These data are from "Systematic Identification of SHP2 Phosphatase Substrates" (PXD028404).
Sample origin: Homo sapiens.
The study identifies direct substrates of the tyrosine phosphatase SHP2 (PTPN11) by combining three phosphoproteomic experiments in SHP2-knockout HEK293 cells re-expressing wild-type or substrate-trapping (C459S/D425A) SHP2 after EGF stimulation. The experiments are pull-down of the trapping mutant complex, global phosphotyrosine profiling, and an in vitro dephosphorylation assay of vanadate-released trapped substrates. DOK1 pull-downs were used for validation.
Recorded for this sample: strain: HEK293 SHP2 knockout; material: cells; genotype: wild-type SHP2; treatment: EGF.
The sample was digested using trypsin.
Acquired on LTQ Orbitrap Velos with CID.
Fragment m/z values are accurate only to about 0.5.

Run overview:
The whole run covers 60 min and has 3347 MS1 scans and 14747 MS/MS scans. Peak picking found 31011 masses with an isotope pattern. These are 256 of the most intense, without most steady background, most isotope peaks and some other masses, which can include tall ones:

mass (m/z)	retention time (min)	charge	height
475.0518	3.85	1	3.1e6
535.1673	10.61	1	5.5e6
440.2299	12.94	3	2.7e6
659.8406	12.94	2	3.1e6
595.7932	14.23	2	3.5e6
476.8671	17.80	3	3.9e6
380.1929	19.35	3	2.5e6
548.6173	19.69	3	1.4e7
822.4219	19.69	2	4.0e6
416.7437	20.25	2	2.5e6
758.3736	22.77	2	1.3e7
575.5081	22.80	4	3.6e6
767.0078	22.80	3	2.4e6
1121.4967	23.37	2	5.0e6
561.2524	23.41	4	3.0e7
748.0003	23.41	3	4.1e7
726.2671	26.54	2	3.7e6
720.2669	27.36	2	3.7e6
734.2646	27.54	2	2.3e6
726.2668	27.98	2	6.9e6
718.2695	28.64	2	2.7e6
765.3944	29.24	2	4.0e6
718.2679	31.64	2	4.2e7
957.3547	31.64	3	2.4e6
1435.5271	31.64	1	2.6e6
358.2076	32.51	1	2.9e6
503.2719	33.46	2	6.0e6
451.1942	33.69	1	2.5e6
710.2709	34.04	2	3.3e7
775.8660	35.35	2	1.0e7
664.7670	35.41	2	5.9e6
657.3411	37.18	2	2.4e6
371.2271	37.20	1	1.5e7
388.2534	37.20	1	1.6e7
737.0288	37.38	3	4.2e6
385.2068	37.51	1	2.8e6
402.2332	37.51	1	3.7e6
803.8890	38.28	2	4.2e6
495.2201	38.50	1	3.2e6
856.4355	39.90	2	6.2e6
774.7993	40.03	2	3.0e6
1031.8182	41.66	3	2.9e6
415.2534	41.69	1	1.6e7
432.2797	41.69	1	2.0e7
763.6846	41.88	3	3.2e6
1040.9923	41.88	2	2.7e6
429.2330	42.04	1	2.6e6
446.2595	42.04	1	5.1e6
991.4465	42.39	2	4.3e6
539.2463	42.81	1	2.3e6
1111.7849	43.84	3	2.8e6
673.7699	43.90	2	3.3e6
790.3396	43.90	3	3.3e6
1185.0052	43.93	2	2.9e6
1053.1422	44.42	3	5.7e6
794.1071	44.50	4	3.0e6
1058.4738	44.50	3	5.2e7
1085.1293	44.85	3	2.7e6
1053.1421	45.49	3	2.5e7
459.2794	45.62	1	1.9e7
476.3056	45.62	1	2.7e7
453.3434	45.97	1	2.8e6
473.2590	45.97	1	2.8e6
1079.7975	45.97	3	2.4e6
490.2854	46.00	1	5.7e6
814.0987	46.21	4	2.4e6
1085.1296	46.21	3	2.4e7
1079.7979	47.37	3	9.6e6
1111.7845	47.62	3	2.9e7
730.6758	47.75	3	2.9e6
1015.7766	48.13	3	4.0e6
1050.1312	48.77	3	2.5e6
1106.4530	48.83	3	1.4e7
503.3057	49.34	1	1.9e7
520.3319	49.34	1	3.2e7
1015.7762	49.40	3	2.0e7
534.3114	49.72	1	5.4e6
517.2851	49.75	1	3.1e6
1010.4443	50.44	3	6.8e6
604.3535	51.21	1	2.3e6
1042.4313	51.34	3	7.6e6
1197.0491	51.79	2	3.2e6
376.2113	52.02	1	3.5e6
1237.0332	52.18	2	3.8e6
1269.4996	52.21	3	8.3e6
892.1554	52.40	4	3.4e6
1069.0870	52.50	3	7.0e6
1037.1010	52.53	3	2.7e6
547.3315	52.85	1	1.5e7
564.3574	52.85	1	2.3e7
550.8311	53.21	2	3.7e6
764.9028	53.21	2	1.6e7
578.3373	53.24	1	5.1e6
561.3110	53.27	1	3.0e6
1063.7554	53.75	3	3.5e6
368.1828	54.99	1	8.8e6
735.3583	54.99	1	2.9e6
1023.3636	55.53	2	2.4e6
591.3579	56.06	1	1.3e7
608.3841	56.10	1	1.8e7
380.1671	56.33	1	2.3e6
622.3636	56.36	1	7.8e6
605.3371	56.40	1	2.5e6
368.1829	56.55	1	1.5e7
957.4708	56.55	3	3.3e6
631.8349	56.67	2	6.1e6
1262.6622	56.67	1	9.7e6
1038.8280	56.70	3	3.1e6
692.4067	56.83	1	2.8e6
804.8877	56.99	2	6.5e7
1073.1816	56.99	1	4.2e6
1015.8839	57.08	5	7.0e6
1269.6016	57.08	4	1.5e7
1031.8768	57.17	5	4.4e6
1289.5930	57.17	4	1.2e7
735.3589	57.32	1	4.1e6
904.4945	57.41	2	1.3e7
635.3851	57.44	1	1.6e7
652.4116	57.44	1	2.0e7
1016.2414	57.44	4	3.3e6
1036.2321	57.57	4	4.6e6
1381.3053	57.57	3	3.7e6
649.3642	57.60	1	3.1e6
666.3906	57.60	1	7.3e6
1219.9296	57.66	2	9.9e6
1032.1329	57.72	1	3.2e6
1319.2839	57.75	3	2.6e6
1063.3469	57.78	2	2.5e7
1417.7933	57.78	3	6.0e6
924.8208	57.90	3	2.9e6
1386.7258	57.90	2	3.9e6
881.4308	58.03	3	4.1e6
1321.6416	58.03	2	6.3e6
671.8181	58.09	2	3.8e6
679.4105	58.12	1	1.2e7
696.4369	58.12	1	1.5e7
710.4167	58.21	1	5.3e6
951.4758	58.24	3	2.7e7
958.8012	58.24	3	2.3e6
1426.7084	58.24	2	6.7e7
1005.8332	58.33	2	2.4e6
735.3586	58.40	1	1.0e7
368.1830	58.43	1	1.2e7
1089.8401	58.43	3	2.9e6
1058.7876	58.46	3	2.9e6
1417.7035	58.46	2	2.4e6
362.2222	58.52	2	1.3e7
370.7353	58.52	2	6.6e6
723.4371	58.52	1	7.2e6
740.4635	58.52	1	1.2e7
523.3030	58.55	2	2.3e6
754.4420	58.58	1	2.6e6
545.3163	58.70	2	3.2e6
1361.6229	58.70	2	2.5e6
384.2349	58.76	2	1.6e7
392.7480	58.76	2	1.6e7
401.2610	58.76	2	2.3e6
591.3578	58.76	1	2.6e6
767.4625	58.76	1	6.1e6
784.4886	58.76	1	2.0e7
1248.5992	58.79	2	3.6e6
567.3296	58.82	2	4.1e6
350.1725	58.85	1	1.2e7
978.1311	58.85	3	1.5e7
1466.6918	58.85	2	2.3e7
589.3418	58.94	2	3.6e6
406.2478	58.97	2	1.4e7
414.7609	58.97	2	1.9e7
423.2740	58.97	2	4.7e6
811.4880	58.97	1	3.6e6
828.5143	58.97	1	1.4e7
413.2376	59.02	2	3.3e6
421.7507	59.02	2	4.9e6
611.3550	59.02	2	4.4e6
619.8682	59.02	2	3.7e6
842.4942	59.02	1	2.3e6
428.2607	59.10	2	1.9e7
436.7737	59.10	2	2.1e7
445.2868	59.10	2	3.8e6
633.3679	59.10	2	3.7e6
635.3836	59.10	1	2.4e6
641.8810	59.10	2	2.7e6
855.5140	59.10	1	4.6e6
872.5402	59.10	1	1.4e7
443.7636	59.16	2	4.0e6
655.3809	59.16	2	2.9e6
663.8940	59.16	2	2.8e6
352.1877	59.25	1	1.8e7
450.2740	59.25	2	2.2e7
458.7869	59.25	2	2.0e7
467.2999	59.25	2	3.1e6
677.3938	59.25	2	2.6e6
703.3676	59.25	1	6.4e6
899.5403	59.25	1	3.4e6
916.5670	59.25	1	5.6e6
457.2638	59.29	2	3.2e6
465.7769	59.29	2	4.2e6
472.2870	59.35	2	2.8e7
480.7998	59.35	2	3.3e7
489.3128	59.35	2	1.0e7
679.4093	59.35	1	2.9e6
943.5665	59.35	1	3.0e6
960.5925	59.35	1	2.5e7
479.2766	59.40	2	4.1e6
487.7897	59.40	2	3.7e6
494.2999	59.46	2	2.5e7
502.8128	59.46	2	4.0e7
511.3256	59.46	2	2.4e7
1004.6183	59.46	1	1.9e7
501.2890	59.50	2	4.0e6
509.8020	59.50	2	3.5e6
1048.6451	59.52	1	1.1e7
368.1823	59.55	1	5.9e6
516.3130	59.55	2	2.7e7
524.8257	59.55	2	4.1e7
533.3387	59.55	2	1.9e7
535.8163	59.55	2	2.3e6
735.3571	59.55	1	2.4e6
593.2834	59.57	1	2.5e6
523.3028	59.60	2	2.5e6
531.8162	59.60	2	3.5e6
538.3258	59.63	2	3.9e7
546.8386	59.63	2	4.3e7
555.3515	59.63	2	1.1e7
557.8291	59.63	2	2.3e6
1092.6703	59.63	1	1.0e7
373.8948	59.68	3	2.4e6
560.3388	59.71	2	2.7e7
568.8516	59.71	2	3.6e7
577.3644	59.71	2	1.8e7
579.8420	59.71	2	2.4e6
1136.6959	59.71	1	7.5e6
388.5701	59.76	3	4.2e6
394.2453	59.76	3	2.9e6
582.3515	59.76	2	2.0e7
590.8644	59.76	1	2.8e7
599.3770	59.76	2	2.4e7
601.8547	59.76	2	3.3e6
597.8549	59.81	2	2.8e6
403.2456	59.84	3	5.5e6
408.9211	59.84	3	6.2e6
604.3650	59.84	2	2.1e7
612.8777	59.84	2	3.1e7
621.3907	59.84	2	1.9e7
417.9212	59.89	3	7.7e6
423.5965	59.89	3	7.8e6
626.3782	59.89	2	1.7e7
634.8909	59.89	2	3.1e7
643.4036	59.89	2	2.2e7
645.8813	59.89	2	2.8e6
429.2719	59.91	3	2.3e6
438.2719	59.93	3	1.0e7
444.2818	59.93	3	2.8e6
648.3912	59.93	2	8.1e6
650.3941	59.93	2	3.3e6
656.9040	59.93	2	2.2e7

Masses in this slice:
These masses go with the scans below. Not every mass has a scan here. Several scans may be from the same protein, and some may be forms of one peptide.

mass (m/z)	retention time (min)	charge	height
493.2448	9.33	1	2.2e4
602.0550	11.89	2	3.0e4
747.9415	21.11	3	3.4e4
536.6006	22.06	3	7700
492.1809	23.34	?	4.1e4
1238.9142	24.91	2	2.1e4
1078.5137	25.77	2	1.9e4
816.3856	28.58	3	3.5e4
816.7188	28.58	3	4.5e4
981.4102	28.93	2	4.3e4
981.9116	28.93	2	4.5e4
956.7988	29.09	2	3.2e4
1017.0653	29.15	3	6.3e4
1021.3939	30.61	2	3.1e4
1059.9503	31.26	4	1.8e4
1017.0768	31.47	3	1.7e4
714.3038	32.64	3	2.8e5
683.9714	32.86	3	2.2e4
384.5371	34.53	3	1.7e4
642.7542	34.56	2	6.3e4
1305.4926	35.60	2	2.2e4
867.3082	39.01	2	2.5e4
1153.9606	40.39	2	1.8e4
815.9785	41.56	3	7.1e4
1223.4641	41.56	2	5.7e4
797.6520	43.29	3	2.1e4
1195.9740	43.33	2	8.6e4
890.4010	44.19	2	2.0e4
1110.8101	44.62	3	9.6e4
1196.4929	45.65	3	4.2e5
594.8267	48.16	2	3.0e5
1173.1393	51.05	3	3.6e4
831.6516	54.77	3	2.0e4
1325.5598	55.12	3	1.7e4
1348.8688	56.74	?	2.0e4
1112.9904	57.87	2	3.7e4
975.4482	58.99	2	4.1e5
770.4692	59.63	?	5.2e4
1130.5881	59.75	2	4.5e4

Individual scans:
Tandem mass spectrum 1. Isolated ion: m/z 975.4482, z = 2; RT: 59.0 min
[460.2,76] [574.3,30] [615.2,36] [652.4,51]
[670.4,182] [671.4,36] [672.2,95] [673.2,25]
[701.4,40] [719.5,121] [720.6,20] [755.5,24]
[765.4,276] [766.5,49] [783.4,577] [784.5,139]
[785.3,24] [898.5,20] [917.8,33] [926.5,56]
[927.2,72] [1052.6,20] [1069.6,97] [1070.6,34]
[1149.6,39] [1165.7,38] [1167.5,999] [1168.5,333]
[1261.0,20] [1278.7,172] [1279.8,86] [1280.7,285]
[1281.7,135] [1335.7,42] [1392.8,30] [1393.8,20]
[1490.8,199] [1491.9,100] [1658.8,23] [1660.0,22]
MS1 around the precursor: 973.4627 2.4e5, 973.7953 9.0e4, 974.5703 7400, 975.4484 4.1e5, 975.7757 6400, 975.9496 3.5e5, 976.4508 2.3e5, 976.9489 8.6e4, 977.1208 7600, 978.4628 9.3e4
Top candidate: M[Oxidation]GSPAPLLPGDLLGGGS[Phospho]DSI
P(correct): 50%
Next best: M[Oxidation]GSPAPLLPGDLLGGGSDS[Phospho]I, probability 50%
Same sequence; the site is what is uncertain.
From: Trinucleotide repeat-containing gene 6B protein (TNRC6B, Q9UPQ9)
Annotation, taking the likeliest candidate: y7-H3PO4 574.3 | y6 615.2 | b7-H2O 652.4 | b7 670.4 | b7 isotope 671.4 | y7 672.2 | y7 isotope 673.2 | a8 755.5 | b8-H2O 765.4 | b8-H2O isotope 766.5 | b8 783.4 | b8 isotope 784.5 | y8 785.3 | y9 898.5 | b11 1052.6 | y12-H3PO4 1069.6 | y12-H2O 1149.6 | b12 1165.7 | y12 1167.5 | y12 isotope 1168.5 | b13 1278.7 | b13 isotope 1279.8 | y13 1280.7 | y13 isotope 1281.7 | b14 1335.7 | y15 1490.8 | y15 isotope 1491.9 | y17 1658.8 | y17 isotope 1660.0

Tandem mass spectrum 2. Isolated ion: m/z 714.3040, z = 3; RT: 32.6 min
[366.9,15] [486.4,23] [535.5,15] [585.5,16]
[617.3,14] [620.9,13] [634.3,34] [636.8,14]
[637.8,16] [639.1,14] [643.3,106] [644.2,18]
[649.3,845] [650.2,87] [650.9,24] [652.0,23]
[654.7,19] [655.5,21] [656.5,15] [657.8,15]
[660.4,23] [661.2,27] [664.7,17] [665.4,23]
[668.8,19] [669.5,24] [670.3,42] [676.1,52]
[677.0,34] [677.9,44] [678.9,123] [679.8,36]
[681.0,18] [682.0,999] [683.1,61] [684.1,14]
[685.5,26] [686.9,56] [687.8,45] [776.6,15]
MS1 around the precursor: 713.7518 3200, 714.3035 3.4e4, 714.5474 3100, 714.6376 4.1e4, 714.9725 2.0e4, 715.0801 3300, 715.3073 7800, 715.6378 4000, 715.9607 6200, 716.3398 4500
Top candidate: REVLYDS[Phospho]EGLS[Phospho]GEERGGK
P(correct): 55%
From: Splicing factor, arginine/serine-rich 19 (SCAF1, Q9H7N4), if the peptide is right
Annotation: y10-H3PO4^2 486.4 | y12-H3PO4^2 634.3 | b5-H2O 643.3 | b5-H2O isotope 644.2 | b5 661.2 | precursor-H3PO4^3 682.0

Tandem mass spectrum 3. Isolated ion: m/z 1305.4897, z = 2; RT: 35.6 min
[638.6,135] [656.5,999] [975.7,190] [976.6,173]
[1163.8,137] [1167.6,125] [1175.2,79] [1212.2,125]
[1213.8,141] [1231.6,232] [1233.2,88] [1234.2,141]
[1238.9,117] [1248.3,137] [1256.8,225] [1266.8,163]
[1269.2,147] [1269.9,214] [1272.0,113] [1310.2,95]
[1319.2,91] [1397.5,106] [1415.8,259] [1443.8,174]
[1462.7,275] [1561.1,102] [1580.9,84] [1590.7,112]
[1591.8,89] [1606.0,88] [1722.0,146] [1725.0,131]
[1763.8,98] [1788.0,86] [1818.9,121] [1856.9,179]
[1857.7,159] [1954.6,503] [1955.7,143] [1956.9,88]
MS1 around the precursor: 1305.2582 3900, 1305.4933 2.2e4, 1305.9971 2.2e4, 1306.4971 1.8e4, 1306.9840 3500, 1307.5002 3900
Top candidate: NYAGEEEEEGSGSS[Phospho]EGFDPPATDR
P(correct): 45%
Next best: NYAGEEEEEGSGS[Phospho]SEGFDPPATDR, probability 35%; NYAGEEEEEGS[Phospho]GSSEGFDPPATDR, probability 5%
Same sequence; the site is what is uncertain.
From: Y-box-binding protein 3 (YBX3, P16989)
Annotation, taking the likeliest candidate: y6-H2O 638.6 | y6 656.5 | y9 975.7 | a11 1167.6 | precursor-H3PO4^2 1256.8 | y13 1415.8 | y16-H3PO4 1590.7 | y16-H3PO4 isotope 1591.8 | b18-H3PO4 1856.9 | b18-H3PO4 isotope 1857.7 | b18 1954.6 | b18 isotope 1955.7

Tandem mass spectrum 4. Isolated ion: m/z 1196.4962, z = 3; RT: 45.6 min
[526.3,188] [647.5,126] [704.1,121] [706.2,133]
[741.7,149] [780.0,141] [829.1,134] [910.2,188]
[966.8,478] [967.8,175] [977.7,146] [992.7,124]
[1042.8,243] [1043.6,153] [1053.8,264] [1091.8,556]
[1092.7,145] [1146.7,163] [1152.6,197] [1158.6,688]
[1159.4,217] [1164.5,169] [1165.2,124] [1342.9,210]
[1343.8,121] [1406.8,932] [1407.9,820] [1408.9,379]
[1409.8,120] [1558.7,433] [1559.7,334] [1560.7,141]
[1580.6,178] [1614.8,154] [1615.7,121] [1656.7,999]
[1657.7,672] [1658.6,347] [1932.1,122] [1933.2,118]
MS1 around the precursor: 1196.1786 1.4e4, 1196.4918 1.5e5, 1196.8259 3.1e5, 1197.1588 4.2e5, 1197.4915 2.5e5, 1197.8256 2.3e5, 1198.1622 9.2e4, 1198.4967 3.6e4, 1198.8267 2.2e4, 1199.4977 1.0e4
Top candidate: M[Oxidation]LPHAPGVQM[Oxidation]QAIPEDAIPEES[Phospho]GDEDEDDPDK
P(correct): 85%
From: Histone deacetylase 1 (HDAC1, Q13547)
Annotation: b12^2 647.5 | b13^2 704.1 | y14-H3PO4^2 780.0 | y14^2 829.1 | b17^2 910.2 | b18^2 966.8 | y19-H3PO4^2 or y18^2 1042.8 | y19^2 1091.8 | b13 1406.8 | b13 isotope 1407.9 | y14-H3PO4 1558.7 | b30-H3PO4^2 or b15-H2O 1614.8 | y14 1656.7 | y14 isotope 1657.7 | b18 1932.1 | b18 isotope 1933.2

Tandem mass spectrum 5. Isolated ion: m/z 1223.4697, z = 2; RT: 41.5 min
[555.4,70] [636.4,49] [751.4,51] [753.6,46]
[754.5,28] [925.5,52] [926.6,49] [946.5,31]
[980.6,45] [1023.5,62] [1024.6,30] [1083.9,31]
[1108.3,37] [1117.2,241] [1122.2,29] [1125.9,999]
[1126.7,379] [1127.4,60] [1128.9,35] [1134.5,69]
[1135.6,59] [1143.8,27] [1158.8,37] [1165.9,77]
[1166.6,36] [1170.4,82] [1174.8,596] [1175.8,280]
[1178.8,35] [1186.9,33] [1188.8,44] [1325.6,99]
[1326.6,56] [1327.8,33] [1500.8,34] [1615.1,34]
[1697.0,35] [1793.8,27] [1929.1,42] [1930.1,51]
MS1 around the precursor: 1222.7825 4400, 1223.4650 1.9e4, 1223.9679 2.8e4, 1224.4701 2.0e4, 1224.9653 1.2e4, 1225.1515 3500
Top candidate: LARVDS[Phospho]EGDFS[Phospho]ENDDAAGDFR
P(correct): 90%
From: A-kinase anchor protein 8 (AKAP8, O43823)
Annotation: b5 555.4 | y6 636.4 | y7 751.4 | b7-H3PO4 753.6 | b7-H3PO4 isotope 754.5 | b9-H3PO4 925.5 | y16^2 946.5 | y9 980.6 | b9 1023.5 | b9 isotope 1024.6 | b10 1170.4 | precursor-H3PO4^2 1174.8 | y12-H3PO4 1325.6 | y12-H3PO4 isotope 1326.6

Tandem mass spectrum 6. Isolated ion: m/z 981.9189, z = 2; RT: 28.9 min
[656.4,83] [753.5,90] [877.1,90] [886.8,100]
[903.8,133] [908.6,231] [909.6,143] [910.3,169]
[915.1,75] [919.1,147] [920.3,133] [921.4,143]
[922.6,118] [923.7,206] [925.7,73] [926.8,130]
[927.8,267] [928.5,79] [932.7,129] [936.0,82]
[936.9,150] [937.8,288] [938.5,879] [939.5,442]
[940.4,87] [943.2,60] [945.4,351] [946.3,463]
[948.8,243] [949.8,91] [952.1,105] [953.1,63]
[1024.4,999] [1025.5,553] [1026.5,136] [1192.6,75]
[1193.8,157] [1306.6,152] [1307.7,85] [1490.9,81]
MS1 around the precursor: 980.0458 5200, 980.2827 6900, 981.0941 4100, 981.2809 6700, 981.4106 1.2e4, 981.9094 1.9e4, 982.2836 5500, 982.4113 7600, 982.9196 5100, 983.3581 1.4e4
Top candidate: AGEAPTENPAPPTQQS[Phospho]SAE with an M+1 precursor
P(correct): 25%
Next best: AGEAPTENPAPPTQQSS[Phospho]AE with an M+1 precursor, probability 20%; AGEAPTENPAPPT[Phospho]QQSSAE with an M+1 precursor, probability 10%
Same sequence; the site is what is uncertain.
From: Y-box-binding protein 3 (YBX3, P16989), if the peptide is right
Annotation, taking the likeliest candidate: b7 656.4 | b8-NH3 753.5 | b10-H2O 920.3 | b10-NH3 921.4 | precursor-H3PO4^2 932.7 | b10 938.5 | b10 isotope 939.5 | y9 1024.4 | y9 isotope 1025.5 | y11 1192.6 | y12 1306.6 | y12 isotope 1307.7

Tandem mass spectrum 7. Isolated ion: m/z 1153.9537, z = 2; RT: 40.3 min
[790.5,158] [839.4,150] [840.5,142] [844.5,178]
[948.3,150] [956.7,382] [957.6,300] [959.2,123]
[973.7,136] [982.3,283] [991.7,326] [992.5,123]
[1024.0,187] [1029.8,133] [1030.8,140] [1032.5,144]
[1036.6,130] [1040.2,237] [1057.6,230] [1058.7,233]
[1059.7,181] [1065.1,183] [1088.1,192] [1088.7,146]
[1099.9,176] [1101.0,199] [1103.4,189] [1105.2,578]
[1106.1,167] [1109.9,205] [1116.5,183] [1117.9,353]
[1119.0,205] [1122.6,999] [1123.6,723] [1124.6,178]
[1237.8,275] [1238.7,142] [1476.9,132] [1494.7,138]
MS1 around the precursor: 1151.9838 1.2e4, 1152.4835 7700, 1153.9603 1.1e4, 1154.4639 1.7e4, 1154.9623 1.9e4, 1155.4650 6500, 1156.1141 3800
Top candidate: VES[Phospho]PGTYQQDPWAM[Oxidation]TDEEK
P(correct): 80%
Next best: VESPGTY[Phospho]QQDPWAM[Oxidation]TDEEK, probability 5%
Same sequence; the site is what is uncertain.
From: AH receptor-interacting protein (AIP, O00170)
Annotation, taking the likeliest candidate: y7 839.4 | b8-H3PO4 844.5 | y16^2 956.7 | y17^2 1040.2 | precursor-H3PO4^2 1105.2 | y9 1122.6 | y9 isotope 1123.6

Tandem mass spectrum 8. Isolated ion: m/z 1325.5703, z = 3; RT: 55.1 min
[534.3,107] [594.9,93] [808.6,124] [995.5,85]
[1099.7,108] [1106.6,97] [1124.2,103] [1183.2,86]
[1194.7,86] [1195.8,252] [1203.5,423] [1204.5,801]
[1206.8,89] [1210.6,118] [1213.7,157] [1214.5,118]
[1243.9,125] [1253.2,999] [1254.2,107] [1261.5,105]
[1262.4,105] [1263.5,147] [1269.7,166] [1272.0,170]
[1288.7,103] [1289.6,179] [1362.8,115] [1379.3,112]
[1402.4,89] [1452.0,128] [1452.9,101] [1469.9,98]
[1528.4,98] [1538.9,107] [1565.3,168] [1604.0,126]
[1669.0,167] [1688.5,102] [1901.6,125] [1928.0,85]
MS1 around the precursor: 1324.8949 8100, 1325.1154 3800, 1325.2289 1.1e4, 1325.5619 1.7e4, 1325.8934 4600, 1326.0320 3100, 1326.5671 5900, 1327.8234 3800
Top candidate: no confident match

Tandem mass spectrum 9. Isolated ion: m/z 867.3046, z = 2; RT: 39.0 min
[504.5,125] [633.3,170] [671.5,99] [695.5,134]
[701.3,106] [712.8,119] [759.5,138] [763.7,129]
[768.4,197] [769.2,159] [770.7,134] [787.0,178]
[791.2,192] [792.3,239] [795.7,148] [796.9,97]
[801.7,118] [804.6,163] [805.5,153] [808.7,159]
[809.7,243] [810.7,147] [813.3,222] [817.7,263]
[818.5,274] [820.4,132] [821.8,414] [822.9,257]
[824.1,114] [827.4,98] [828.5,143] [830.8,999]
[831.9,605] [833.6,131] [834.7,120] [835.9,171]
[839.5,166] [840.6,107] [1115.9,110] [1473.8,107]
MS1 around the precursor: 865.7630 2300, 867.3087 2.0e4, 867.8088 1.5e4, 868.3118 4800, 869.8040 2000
Top candidate: [Gln->pyro-Glu]-QSFDDNDS[Phospho]EELEDK
P(correct): 85%
From: Eukaryotic translation initiation factor 5B (EIF5B, O60841)
Annotation: y4 504.5 | y5 633.3 | y12^2 768.4 | precursor-H3PO4^2 818.5

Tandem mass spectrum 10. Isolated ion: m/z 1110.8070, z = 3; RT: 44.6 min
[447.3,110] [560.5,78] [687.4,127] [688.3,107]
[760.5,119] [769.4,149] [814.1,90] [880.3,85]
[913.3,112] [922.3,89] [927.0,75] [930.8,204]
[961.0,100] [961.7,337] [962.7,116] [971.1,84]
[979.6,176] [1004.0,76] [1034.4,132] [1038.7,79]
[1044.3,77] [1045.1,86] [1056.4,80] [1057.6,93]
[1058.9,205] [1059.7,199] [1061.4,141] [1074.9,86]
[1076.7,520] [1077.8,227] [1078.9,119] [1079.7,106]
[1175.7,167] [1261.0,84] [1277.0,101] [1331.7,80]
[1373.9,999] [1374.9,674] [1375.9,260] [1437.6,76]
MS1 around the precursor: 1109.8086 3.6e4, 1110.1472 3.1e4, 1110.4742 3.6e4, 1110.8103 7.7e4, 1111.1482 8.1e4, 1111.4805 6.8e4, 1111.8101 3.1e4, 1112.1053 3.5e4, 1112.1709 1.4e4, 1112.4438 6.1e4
Top candidate: SGM[Oxidation]S[Phospho]PEQSRFQSDSSSYPTVDSNSLLGQSR
P(correct): 60%
Next best: S[Phospho]GM[Oxidation]SPEQSRFQSDSSSYPTVDSNSLLGQSR, probability 10%; SGM[Oxidation]SPEQS[Phospho]RFQSDSSSYPTVDSNSLLGQSR, probability 5%
Same sequence; the site is what is uncertain.
From: Serine/arginine repetitive matrix protein 2 (SRRM2, Q9UQ35), if the peptide is right
Annotation, taking the likeliest candidate: y4 447.3 | y5 560.5 | y7 760.5 | b17-H3PO4^2 930.8 | y9 961.7 | y9 isotope 962.7 | b9-H2O 1038.7 | b9 1056.4 | y10 1076.7 | y10 isotope 1077.8 | y11 1175.7 | y12 or b23-H2O^2 1277.0 | b11 1331.7 | y13 1373.9 | y13 isotope 1374.9

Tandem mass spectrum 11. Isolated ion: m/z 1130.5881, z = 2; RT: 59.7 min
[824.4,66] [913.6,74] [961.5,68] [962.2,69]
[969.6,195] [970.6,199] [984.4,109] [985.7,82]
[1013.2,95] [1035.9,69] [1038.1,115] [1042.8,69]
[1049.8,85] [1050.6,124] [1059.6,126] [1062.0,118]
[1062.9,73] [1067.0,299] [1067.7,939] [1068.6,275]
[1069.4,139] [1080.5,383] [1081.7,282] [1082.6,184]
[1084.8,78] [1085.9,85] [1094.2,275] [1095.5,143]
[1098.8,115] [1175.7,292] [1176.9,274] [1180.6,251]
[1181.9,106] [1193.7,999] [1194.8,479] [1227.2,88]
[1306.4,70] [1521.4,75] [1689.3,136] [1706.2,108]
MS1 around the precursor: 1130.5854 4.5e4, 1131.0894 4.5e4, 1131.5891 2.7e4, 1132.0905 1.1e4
Top candidate: VIGSPTPLTTLLPGDLLSGES[Phospho]L
P(correct): 45%
Next best: VIGSPTPLTTLLPGDLLS[Phospho]GESL, probability 45%
Same sequence; the site is what is uncertain.
From: Trinucleotide repeat-containing gene 6C protein (TNRC6C, Q9HCJ0)
Annotation, taking the likeliest candidate: y8 913.6 | y10-H3PO4 969.6 | y9 970.6 | y10 1067.7 | y10 isotope 1068.6 | b11 1080.5 | b11 isotope 1081.7 | b12-H2O 1175.7 | b12-H2O isotope 1176.9 | y11 1180.6 | b12 1193.7 | b12 isotope 1194.8 | b17 1689.3 | y16 1706.2

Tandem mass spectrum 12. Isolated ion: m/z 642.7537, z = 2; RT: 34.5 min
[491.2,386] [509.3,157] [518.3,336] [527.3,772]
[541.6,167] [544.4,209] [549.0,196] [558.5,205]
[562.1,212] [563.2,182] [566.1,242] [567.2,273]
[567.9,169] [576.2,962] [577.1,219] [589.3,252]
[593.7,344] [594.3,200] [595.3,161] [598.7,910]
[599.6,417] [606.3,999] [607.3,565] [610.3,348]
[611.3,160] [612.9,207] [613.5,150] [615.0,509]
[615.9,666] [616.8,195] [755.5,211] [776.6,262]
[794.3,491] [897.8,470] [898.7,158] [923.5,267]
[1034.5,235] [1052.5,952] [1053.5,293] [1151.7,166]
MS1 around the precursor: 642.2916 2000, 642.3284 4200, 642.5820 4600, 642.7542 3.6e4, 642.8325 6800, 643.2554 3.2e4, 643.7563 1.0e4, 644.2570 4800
Top candidate: GGSGS[Phospho]GPTIEEVD
P(correct): 60%
Next best: GGS[Phospho]GSGPTIEEVD, probability 15%; GGSGSGPT[Phospho]IEEVD, probability 15%
Same sequence; the site is what is uncertain.
From: Heat shock 70 kDa protein 1A (HSPA1A, P0DMV8)
Annotation, taking the likeliest candidate: y4 491.2 | b7-H2O 562.1 | precursor-H3PO4^2 593.7 | b9 794.3 | b10 923.5 | b11-H2O 1034.5 | b11 1052.5 | b12 1151.7

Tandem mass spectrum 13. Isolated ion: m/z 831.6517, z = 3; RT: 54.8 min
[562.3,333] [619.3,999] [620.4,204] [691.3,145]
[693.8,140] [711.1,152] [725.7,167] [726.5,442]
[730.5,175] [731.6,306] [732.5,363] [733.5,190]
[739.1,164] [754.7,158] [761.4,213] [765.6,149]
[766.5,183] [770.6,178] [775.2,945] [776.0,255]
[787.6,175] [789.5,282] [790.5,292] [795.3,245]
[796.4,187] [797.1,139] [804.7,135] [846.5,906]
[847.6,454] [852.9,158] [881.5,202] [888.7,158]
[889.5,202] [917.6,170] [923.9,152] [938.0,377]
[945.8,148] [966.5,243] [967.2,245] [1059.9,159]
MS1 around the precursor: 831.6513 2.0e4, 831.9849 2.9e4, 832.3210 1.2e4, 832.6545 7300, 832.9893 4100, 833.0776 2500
Top candidate: M[Oxidation]ES[Phospho]HS[Phospho]EDEDLAGAVGGLGWNSR
P(correct): 90%
From: Protein HEXIM2 (HEXIM2, Q96MH2)
Annotation: y4 562.3 | y5 619.3 | y5 isotope 620.4 | b11^2 711.1 | y6 732.5 | y6 isotope 733.5 | b13^2 or b14-H3PO4^2 775.2 | y7 789.5 | y8 846.5 | y8 isotope 847.6 | b15^2 852.9 | b16^2 881.5 | b18-H3PO4^2 917.6 | b17^2 938.0 | b18^2 966.5

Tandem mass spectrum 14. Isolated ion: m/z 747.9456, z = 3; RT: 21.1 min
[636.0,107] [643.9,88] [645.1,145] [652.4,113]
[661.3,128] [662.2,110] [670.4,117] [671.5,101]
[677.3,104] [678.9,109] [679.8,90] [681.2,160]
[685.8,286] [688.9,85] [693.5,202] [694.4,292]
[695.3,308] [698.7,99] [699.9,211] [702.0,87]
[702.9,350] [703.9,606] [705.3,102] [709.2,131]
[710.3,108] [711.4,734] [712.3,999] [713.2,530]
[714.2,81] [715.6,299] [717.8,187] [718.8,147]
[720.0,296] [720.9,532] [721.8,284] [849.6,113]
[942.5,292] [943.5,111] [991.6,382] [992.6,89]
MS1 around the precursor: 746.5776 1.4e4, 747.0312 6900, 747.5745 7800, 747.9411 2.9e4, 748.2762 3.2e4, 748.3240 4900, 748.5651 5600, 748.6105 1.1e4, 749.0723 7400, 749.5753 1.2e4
Top candidate: M[Oxidation]LGEDS[Phospho]DEEEEM[Oxidation]DTSERK
P(correct): 40%
Next best: M[Oxidation]LGEDSDEEEEM[Oxidation]DTS[Phospho]ERK, probability 15%
Same sequence; the site is what is uncertain.
From: Kanadaptin (SLC4A1AP, Q9BWU0), if the peptide is right
Annotation, taking the likeliest candidate: y11^2 699.9 | b12-H3PO4^2 705.3 | precursor-H3PO4^3 715.6 | y16^2 991.6

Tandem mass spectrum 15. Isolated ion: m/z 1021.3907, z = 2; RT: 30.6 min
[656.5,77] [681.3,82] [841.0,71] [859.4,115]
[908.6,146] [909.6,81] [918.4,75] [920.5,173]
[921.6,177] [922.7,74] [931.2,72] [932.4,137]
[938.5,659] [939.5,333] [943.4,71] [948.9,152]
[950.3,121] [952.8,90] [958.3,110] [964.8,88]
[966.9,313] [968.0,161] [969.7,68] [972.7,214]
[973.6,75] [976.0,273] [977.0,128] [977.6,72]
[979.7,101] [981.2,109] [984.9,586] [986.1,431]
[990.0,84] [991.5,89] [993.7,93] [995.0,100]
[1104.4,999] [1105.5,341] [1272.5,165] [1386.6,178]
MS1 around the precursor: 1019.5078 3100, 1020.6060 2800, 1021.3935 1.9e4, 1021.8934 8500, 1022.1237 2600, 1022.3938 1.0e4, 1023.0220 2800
Top candidate: AGEAPTENPAPPTQQS[Phospho]S[Phospho]AE
P(correct): 50%
Next best: AGEAPTENPAPPT[Phospho]QQSS[Phospho]AE, probability 20%; AGEAPTENPAPPT[Phospho]QQS[Phospho]SAE, probability 20%
Same sequence; the site is what is uncertain.
From: Y-box-binding protein 3 (YBX3, P16989)
Annotation, taking the likeliest candidate: b7 656.5 | y5 681.3 | b10-H2O 920.5 | b10-NH3 921.6 | b10-NH3 isotope 922.7 | b10 938.5 | b10 isotope 939.5 | precursor-H3PO4^2 972.7 | y9 1104.4 | y9 isotope 1105.5 | y11 1272.5 | y12 1386.6

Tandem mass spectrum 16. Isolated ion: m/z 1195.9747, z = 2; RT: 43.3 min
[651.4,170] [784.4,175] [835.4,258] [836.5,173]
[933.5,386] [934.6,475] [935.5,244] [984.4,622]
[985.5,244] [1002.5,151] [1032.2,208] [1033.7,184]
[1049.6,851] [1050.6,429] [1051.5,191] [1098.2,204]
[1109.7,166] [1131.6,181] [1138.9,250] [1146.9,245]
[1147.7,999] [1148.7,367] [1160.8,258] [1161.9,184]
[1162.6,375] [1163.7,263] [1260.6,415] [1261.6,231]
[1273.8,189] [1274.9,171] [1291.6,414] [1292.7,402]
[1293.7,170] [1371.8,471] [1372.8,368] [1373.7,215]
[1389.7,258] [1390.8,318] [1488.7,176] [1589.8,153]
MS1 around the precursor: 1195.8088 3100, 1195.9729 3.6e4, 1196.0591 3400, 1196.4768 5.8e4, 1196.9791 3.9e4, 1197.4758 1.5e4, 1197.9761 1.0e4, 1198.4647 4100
Top candidate: AEEVEDETVELDVS[Phospho]DEEM[Oxidation]AR
P(correct): 90%
From: M-phase phosphoprotein 6 (MPHOSPH6, Q99547)
Annotation: y5 651.4 | b7-H2O 784.4 | y7-H3PO4 835.4 | y7-H3PO4 isotope 836.5 | y7 933.5 | y8-H3PO4 934.6 | y8-H3PO4 isotope 935.5 | b9-H2O 984.4 | b9-H2O isotope 985.5 | b9 1002.5 | y9-H3PO4 1049.6 | y9-H3PO4 isotope 1050.6 | b10 1131.6 | y19^2 1160.8 | y10-H3PO4 1162.6 | y10-H3PO4 isotope 1163.7 | y10 1260.6 | y10 isotope 1261.6 | y11-H3PO4 1291.6 | y11-H3PO4 isotope 1292.7 | y11 1389.7 | y12-H3PO4 1390.8 | y12 1488.7 | y13 1589.8

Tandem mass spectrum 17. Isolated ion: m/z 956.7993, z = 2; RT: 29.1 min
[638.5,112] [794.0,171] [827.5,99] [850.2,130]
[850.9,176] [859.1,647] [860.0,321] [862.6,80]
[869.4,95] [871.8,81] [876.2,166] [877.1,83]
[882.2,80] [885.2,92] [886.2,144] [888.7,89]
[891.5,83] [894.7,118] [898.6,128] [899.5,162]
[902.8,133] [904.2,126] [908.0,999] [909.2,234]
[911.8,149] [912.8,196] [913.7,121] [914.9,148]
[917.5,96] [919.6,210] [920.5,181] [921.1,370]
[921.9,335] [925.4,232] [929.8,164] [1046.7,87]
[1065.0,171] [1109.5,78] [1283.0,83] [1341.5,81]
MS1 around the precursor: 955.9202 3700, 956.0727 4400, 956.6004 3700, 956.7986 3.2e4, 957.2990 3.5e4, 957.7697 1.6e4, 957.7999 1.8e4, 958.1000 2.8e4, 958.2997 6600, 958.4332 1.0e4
Top candidate: VEM[Oxidation]YS[Phospho]GS[Phospho]DDDDDFNK
P(correct): 40%
Next best: VEM[Oxidation]Y[Phospho]SGS[Phospho]DDDDDFNK, probability 25%; VEM[Oxidation]Y[Phospho]S[Phospho]GSDDDDDFNK, probability 20%
Same sequence; the site is what is uncertain.
From: Eukaryotic translation initiation factor 5B (EIF5B, O60841)
Annotation, taking the likeliest candidate: precursor-H3PO4^2 908.0 | y10-H3PO4 1109.5

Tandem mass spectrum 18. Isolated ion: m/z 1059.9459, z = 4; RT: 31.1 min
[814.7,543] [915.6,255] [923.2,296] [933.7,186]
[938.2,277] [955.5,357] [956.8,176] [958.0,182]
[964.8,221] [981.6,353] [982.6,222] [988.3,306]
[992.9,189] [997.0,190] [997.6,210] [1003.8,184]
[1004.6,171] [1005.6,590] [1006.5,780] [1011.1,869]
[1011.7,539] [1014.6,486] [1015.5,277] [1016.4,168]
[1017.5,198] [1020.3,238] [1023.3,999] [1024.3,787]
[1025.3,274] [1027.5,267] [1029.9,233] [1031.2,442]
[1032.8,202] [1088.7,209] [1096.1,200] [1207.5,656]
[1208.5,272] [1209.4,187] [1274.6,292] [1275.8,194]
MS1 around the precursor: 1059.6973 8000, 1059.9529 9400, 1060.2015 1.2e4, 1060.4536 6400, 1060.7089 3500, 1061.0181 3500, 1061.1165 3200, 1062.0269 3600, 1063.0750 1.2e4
Top candidate: no confident match

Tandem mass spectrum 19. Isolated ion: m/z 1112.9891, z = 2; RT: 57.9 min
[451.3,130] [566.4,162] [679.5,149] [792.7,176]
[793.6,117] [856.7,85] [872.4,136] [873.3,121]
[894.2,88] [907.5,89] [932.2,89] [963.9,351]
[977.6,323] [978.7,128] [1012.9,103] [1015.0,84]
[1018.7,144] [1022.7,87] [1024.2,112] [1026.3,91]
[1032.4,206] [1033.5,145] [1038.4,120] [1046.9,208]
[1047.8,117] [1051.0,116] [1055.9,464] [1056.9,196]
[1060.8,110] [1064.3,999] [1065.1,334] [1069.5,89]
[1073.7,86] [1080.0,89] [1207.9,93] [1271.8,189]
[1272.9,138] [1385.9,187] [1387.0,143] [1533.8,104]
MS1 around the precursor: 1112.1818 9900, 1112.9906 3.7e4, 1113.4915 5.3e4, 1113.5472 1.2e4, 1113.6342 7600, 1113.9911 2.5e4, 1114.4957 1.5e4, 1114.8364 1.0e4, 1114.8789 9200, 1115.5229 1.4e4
Top candidate: SNIS[Phospho]PNFNFM[Oxidation]GQLLDFER
P(correct): 90%
Next best: S[Phospho]NISPNFNFM[Oxidation]GQLLDFER, probability 5%
Same sequence; the site is what is uncertain.
From: Dual specificity protein phosphatase 9 (DUSP9, Q99956) (or a close relative)
Annotation, taking the likeliest candidate: y3 451.3 | y4 566.4 | y5 679.5 | y6 792.7 | y6 isotope 793.6 | b8-H3PO4 856.7 | y16-H3PO4^2 963.9 | y8 977.6 | y8 isotope 978.7 | y16^2 1012.9 | y17-H2O^2 1060.8 | precursor-H3PO4^2 1064.3 | y10 1271.8 | y10 isotope 1272.9 | y11 1385.9 | y11 isotope 1387.0

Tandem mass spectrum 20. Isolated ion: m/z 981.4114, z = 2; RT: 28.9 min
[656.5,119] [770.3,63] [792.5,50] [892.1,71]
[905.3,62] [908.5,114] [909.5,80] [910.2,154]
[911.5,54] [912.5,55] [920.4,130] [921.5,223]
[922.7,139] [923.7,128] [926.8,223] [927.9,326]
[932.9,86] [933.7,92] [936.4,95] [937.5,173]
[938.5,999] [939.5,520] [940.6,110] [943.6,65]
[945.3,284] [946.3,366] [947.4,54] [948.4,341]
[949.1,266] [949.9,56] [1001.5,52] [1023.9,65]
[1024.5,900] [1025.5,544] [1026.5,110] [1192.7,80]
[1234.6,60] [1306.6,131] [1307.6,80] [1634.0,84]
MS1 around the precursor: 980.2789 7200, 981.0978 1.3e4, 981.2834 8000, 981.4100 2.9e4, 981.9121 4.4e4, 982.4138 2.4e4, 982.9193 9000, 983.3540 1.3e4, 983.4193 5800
Top candidate: AGEAPTENPAPPTQQS[Phospho]SAE
P(correct): 25%
Next best: AGEAPTENPAPPTQQSS[Phospho]AE, probability 25%; AGEAPTENPAPPT[Phospho]QQSSAE, probability 10%
Same sequence; the site is what is uncertain.
From: Y-box-binding protein 3 (YBX3, P16989), if the peptide is right
Annotation, taking the likeliest candidate: b7 656.5 | b10-NH3 921.5 | precursor-H3PO4^2 932.9 | b10 938.5 | b10 isotope 939.5 | y9 1024.5 | y9 isotope 1025.5 | y11 1192.7 | y12 1306.6 | y12 isotope 1307.6

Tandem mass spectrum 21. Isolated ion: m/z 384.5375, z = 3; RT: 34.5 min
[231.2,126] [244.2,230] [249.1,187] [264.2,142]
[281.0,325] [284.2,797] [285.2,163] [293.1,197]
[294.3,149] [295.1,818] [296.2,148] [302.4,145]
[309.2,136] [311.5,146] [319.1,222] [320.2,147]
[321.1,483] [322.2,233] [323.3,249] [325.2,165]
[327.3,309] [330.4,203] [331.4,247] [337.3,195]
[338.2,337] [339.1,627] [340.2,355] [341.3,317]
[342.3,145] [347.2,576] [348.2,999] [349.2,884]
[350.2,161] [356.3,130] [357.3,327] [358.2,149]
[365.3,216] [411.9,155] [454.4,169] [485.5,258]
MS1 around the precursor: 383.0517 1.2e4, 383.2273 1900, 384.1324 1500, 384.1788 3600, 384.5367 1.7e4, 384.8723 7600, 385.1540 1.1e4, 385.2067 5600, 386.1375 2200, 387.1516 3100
Top candidate: unassigned

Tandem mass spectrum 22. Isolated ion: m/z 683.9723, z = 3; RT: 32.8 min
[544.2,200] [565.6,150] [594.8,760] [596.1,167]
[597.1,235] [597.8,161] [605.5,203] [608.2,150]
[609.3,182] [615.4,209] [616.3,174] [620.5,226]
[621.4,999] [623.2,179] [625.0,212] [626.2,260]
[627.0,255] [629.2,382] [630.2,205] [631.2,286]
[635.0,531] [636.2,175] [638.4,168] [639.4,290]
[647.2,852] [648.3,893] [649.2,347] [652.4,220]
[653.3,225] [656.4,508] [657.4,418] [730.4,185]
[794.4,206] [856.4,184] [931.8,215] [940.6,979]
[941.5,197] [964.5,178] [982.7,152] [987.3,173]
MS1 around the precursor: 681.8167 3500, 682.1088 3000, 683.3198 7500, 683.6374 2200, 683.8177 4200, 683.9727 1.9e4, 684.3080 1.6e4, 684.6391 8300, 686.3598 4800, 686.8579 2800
Top candidate: VAPAPAAADAEVEQTDAES[Phospho]K
P(correct): 80%
Next best: VAPAPAAADAEVEQT[Phospho]DAESK, probability 5%
Same sequence; the site is what is uncertain.
From: A-kinase anchor protein 8 (AKAP8, O43823)
Annotation, taking the likeliest candidate: y11-H3PO4^2 594.8 | b13^2 597.1 | y10^2 608.2 | y5 629.2 | y5 isotope 630.2 | y6 730.4 | y16^2 856.4 | y18^2 940.6 | b11 964.5 | y8 987.3

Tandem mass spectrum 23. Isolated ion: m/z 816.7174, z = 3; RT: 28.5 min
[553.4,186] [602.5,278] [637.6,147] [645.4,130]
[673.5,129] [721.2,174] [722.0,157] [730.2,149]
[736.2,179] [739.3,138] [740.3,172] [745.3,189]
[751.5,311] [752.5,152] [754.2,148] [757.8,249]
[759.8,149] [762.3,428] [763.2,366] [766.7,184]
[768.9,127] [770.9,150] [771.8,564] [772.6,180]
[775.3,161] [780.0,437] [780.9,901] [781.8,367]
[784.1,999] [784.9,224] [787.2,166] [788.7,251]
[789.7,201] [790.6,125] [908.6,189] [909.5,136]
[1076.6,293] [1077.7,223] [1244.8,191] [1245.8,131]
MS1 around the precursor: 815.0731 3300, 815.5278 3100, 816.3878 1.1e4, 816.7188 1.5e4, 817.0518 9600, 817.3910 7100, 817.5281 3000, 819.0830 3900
Top candidate: unidentified

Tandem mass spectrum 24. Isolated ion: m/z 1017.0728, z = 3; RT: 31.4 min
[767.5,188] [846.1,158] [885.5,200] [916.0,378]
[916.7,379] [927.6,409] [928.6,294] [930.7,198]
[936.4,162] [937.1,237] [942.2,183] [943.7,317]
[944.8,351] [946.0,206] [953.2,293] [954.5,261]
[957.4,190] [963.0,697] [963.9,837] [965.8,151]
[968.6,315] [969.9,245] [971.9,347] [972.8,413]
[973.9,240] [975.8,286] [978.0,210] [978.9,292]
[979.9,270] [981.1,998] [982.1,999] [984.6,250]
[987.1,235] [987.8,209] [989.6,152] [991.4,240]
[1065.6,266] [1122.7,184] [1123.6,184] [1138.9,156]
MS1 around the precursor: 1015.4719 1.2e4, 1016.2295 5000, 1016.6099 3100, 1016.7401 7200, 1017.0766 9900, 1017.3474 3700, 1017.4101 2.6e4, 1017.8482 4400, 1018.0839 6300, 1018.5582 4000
Top candidate: S[Phospho]GNFGGSRNM[Oxidation]GGPYGGGNYGPGGSGGSGGYGGR with an M+1 precursor
P(correct): 45%
Next best: SGNFGGS[Phospho]RNM[Oxidation]GGPYGGGNYGPGGSGGSGGYGGR with an M+1 precursor, probability 15%; SGNFGGSRNM[Oxidation]GGPYGGGNY[Phospho]GPGGSGGSGGYGGR with an M+1 precursor, probability 5%
Same sequence; the site is what is uncertain.
From: Heterogeneous nuclear ribonucleoproteins A2/B1 (HNRNPA2B1, P22626), if the peptide is right
Annotation, taking the likeliest candidate: y9 767.5 | y21^2 916.0 | y22^2 944.8 | b9 957.4 | b19^2 963.9 | y12 968.6 | y23^2 972.8 | y13 1065.6

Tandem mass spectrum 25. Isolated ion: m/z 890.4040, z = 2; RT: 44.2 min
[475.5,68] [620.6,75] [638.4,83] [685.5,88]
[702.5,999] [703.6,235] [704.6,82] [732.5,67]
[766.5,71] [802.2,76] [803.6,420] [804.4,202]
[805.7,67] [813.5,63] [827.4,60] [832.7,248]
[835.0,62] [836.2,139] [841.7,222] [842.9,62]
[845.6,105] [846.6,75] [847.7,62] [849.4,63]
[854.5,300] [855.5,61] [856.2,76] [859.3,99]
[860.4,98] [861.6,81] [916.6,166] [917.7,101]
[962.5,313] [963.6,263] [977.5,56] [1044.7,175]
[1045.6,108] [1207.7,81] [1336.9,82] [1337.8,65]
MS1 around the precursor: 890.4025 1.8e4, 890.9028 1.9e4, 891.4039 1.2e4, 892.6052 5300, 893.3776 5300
Top candidate: S[Phospho]YIEYQLTPTNTNR
P(correct): 85%
From: Sorting nexin-9 (SNX9, Q9Y5X1)
Annotation: b4-H3PO4 475.5 | b5-H3PO4 638.4 | y6-NH3 685.5 | y6 702.5 | y6 isotope 703.6 | b6-H3PO4 766.5 | y7 803.6 | y7 isotope 804.4 | precursor-H3PO4^2 841.7 | y8 916.6 | y8 isotope 917.7 | b7 977.5 | y9 1044.7 | y9 isotope 1045.6 | y10 1207.7 | y11 1336.9 | y11 isotope 1337.8

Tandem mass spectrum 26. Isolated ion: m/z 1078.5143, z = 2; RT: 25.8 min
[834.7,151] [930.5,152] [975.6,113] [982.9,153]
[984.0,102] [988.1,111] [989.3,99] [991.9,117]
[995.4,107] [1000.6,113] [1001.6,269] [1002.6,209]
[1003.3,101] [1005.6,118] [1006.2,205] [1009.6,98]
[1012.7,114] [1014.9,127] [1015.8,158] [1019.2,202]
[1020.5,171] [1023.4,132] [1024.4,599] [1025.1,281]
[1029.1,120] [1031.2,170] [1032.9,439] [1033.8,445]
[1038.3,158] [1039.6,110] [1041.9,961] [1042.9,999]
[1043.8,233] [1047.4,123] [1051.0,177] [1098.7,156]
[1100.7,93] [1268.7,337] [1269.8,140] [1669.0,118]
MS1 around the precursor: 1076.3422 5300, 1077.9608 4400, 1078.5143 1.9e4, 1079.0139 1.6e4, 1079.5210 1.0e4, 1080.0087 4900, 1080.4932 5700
Top candidate: AGTATSPAGSSPAVAGGTQRPAED
P(correct): 65%
From: Treacle protein (TCOF1, Q13428), if the peptide is right
Annotation: y18^2 834.7 | y9 930.5 | y10 1001.6 | y10 isotope 1002.6 | y23^2 1042.9 | y11 1100.7 | y13 1268.7 | y13 isotope 1269.8

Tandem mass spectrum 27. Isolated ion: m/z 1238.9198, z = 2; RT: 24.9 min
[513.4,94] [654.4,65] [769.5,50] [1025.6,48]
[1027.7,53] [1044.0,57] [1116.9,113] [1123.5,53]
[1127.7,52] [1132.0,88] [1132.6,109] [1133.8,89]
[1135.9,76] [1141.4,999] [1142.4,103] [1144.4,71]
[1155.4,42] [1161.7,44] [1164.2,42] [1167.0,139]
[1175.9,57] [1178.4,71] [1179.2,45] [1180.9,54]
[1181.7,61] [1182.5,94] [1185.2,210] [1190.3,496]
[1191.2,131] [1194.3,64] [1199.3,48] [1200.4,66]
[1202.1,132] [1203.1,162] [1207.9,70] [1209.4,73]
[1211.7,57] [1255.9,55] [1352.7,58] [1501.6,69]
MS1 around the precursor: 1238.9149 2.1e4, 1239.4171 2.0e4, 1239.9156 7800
Top candidate: RQIDS[Phospho]S[Phospho]EEDDDEEDYDNDK
P(correct): 90%
From: Chromodomain-helicase-DNA-binding protein 1 (CHD1, O14646)
Annotation: b4 513.4 | y5 654.4 | y6 769.5 | b18-H3PO4^2 1116.9 | precursor-H3PO4^2 1190.3 | b11-H3PO4 1352.7 | y12 1501.6

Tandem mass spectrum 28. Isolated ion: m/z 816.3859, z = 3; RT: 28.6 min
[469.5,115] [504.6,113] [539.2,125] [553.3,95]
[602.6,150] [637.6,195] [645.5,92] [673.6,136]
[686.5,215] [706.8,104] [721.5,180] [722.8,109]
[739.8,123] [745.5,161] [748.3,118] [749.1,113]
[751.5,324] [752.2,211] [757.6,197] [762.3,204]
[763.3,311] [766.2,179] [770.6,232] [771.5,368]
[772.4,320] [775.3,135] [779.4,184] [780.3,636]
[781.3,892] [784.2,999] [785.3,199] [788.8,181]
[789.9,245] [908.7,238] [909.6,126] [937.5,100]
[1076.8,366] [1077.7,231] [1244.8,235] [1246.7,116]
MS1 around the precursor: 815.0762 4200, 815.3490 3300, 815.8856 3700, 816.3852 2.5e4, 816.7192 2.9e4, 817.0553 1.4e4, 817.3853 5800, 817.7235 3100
Top candidate: YRQRS[Phospho]PS[Phospho]PAPAPAPAAAAGPPTR
P(correct): 85%
From: Splicing factor, arginine/serine-rich 19 (SCAF1, Q9H7N4)
Annotation: b7-H3PO4^2 469.5 | y12^2 539.2 | b9-H3PO4^2 553.3 | b11-H3PO4^2 637.6 | b5-H3PO4 673.6 | b13-H3PO4^2 721.5 | y22^3 or b13-NH3^2 762.3 | b13^2 or b6-H3PO4 770.6 | b5 771.5 | precursor-H3PO4^3 784.2 | y10 908.7 | y10 isotope 909.6 | b7-H3PO4 937.5 | y12 1076.8 | y12 isotope 1077.7 | y14 1244.8

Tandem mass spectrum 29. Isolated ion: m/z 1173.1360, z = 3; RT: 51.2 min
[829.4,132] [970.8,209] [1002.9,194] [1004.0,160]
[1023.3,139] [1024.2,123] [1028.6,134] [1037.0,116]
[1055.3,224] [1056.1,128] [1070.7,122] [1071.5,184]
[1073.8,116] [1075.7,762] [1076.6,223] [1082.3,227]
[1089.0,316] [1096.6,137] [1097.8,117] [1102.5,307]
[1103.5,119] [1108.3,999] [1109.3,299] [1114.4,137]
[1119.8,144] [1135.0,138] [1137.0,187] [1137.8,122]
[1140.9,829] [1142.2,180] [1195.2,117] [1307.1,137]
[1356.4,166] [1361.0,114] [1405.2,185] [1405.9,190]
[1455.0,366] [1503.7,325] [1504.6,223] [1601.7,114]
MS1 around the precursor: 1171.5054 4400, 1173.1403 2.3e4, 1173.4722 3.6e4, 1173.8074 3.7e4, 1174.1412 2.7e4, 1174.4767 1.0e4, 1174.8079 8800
Top candidate: unidentified

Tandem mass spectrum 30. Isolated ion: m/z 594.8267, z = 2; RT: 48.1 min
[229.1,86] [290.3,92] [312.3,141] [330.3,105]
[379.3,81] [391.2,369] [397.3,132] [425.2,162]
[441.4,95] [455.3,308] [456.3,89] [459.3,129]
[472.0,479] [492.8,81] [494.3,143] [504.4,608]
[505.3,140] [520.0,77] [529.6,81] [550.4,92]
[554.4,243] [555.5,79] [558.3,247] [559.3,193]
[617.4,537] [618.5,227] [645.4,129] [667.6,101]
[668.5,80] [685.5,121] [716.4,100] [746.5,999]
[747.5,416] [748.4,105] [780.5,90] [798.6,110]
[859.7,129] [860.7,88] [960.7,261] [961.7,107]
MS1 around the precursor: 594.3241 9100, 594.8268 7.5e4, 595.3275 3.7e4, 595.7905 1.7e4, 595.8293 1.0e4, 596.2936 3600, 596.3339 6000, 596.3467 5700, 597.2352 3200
Top candidate: IDTIEIITDR
P(correct): 99%
From: Heterogeneous nuclear ribonucleoproteins A2/B1 (HNRNPA2B1, P22626)
Annotation: b2 229.1 | y2 290.3 | b3-H2O 312.3 | b3 330.3 | y3 391.2 | y8-H2O^2 472.0 | y4 504.4 | y4 isotope 505.3 | b5-H2O 554.4 | b5-H2O isotope 555.5 | y5 617.4 | y5 isotope 618.5 | b6-H2O 667.6 | b6 685.5 | y6 746.5 | y6 isotope 747.5 | b7-H2O 780.5 | b7 798.6 | y7 859.7 | y7 isotope 860.7 | y8 960.7 | y8 isotope 961.7

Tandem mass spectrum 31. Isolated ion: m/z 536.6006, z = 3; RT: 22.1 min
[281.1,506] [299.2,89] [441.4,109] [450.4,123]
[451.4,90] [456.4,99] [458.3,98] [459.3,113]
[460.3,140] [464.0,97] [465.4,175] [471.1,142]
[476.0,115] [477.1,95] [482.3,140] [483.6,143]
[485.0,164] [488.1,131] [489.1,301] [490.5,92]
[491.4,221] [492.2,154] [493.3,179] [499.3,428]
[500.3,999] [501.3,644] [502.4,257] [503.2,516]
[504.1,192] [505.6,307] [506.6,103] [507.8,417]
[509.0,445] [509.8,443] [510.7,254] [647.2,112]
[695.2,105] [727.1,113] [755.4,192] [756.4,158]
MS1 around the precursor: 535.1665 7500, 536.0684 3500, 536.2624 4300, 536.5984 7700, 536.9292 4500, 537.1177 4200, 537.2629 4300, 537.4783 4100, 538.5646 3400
Top candidate: unidentified

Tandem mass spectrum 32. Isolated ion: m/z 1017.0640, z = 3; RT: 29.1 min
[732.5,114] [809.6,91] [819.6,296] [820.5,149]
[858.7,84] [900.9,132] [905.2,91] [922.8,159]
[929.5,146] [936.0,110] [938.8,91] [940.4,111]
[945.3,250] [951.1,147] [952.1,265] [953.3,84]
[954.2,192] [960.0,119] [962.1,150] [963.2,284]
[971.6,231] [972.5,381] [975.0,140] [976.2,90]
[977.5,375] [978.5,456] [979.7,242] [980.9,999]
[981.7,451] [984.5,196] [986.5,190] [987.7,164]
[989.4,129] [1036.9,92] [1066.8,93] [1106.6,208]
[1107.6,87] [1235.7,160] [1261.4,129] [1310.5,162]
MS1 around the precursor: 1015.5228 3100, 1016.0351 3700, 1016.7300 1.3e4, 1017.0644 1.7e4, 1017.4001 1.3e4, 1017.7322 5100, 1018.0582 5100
Top candidate: S[Phospho]EAAAPHTDAGGGLS[Phospho]SDEEEGTSSQAEAAR with an M+1 precursor
P(correct): 30%
Next best: S[Phospho]EAAAPHTDAGGGLSS[Phospho]DEEEGTSSQAEAAR with an M+1 precursor, probability 30%; SEAAAPHTDAGGGLS[Phospho]S[Phospho]DEEEGTSSQAEAAR with an M+1 precursor, probability 10%; SEAAAPHT[Phospho]DAGGGLS[Phospho]SDEEEGTSSQAEAAR with an M+1 precursor, probability 10%
Same sequence; the site is what is uncertain.
From: DNA repair protein complementing XP-C cells (XPC, Q01831), if the peptide is right
Annotation, taking the likeliest candidate: y7 732.5 | y8 819.6 | y8 isotope 820.5 | b18-H3PO4^2 or y16-H2O^2 858.7 | y10 977.5 | y19^2 980.9 | precursor-H3PO4^3 984.5 | b22-H3PO4^2 1066.8 | y11 1106.6 | y11 isotope 1107.6 | y12 1235.7

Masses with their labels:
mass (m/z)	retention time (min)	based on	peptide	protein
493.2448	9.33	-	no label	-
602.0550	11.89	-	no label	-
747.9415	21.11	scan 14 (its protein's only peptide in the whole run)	M[Oxidation]LGEDS[Phospho]DEEEEM[Oxidation]DTSERK (only a guess)	SLC4A1AP, if the peptide is right (rests on one peptide)
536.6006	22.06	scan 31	no label	-
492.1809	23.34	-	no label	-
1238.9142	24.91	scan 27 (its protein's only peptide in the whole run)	RQIDS[Phospho]S[Phospho]EEDDDEEDYDNDK	CHD1 (rests on one peptide)
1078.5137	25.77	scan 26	AGTATSPAGSSPAVAGGTQRPAED (uncertain)	TCOF1, if the peptide is right
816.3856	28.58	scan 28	YRQRS[Phospho]PS[Phospho]PAPAPAPAAAAGPPTR	SCAF1
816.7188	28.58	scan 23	no label	-
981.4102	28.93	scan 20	AGEAPTENPAPPTQQS[Phospho]SAE (only a guess)	YBX3, if the peptide is right
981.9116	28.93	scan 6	AGEAPTENPAPPTQQS[Phospho]SAE with an M+1 precursor (only a guess)	YBX3, if the peptide is right
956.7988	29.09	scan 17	VEM[Oxidation]YS[Phospho]GS[Phospho]DDDDDFNK (site uncertain)	EIF5B
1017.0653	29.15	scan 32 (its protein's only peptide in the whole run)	S[Phospho]EAAAPHTDAGGGLS[Phospho]SDEEEGTSSQAEAAR with an M+1 precursor (only a guess)	XPC, if the peptide is right (rests on one peptide)
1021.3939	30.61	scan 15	AGEAPTENPAPPTQQS[Phospho]S[Phospho]AE (site uncertain)	YBX3
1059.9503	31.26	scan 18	no label	-
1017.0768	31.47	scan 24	S[Phospho]GNFGGSRNM[Oxidation]GGPYGGGNYGPGGSGGSGGYGGR with an M+1 precursor (only a guess)	HNRNPA2B1, if the peptide is right
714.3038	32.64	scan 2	REVLYDS[Phospho]EGLS[Phospho]GEERGGK (uncertain)	SCAF1, if the peptide is right
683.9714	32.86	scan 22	VAPAPAAADAEVEQTDAES[Phospho]K (site uncertain)	AKAP8
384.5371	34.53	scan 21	no label	-
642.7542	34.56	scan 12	GGSGS[Phospho]GPTIEEVD (site uncertain)	HSPA1A
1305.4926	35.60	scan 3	NYAGEEEEEGSGSS[Phospho]EGFDPPATDR (site uncertain)	YBX3
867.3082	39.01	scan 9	[Gln->pyro-Glu]-QSFDDNDS[Phospho]EELEDK	EIF5B
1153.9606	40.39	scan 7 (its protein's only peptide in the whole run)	VES[Phospho]PGTYQQDPWAM[Oxidation]TDEEK (site uncertain)	AIP (rests on one peptide)
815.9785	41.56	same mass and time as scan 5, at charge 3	LARVDS[Phospho]EGDFS[Phospho]ENDDAAGDFR	AKAP8
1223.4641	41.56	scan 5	LARVDS[Phospho]EGDFS[Phospho]ENDDAAGDFR	AKAP8
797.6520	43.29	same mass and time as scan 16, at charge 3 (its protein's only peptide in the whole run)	AEEVEDETVELDVS[Phospho]DEEM[Oxidation]AR	MPHOSPH6 (rests on one peptide)
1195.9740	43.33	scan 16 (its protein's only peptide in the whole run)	AEEVEDETVELDVS[Phospho]DEEM[Oxidation]AR	MPHOSPH6 (rests on one peptide)
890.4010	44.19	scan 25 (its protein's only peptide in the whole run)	S[Phospho]YIEYQLTPTNTNR	SNX9 (rests on one peptide)
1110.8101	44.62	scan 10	SGM[Oxidation]S[Phospho]PEQSRFQSDSSSYPTVDSNSLLGQSR (uncertain)	SRRM2, if the peptide is right
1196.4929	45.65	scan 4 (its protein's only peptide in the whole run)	M[Oxidation]LPHAPGVQM[Oxidation]QAIPEDAIPEES[Phospho]GDEDEDDPDK	HDAC1 (rests on one peptide)
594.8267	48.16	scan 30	IDTIEIITDR	HNRNPA2B1
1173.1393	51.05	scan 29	no label	-
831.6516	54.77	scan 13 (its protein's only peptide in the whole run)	M[Oxidation]ES[Phospho]HS[Phospho]EDEDLAGAVGGLGWNSR	HEXIM2 (rests on one peptide)
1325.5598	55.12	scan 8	no label	-
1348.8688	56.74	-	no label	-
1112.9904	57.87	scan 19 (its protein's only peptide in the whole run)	SNIS[Phospho]PNFNFM[Oxidation]GQLLDFER (site uncertain)	DUSP9 (or a close relative) (rests on one peptide)
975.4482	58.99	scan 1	M[Oxidation]GSPAPLLPGDLLGGGS[Phospho]DSI (site uncertain)	TNRC6B
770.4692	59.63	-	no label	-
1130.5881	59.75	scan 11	VIGSPTPLTTLLPGDLLSGES[Phospho]L (site uncertain)	TNRC6C

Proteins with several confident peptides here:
- Scans 3 and 15: 2 peptides of Y-box-binding protein 3 (YBX3, P16989). These scans cover residues 191-214 and 354-372 of its 372 residues. Scans 6 and 20 may belong here too.
- Scans 5 and 22: 2 peptides of A-kinase anchor protein 8 (AKAP8, O43823). These scans cover residues 318-338 and 667-686 of its 692 residues.
- Scans 9 and 17: 2 peptides of Eukaryotic translation initiation factor 5B (EIF5B, O60841). These scans cover residues 106-119 and 131-145 of its 1220 residues.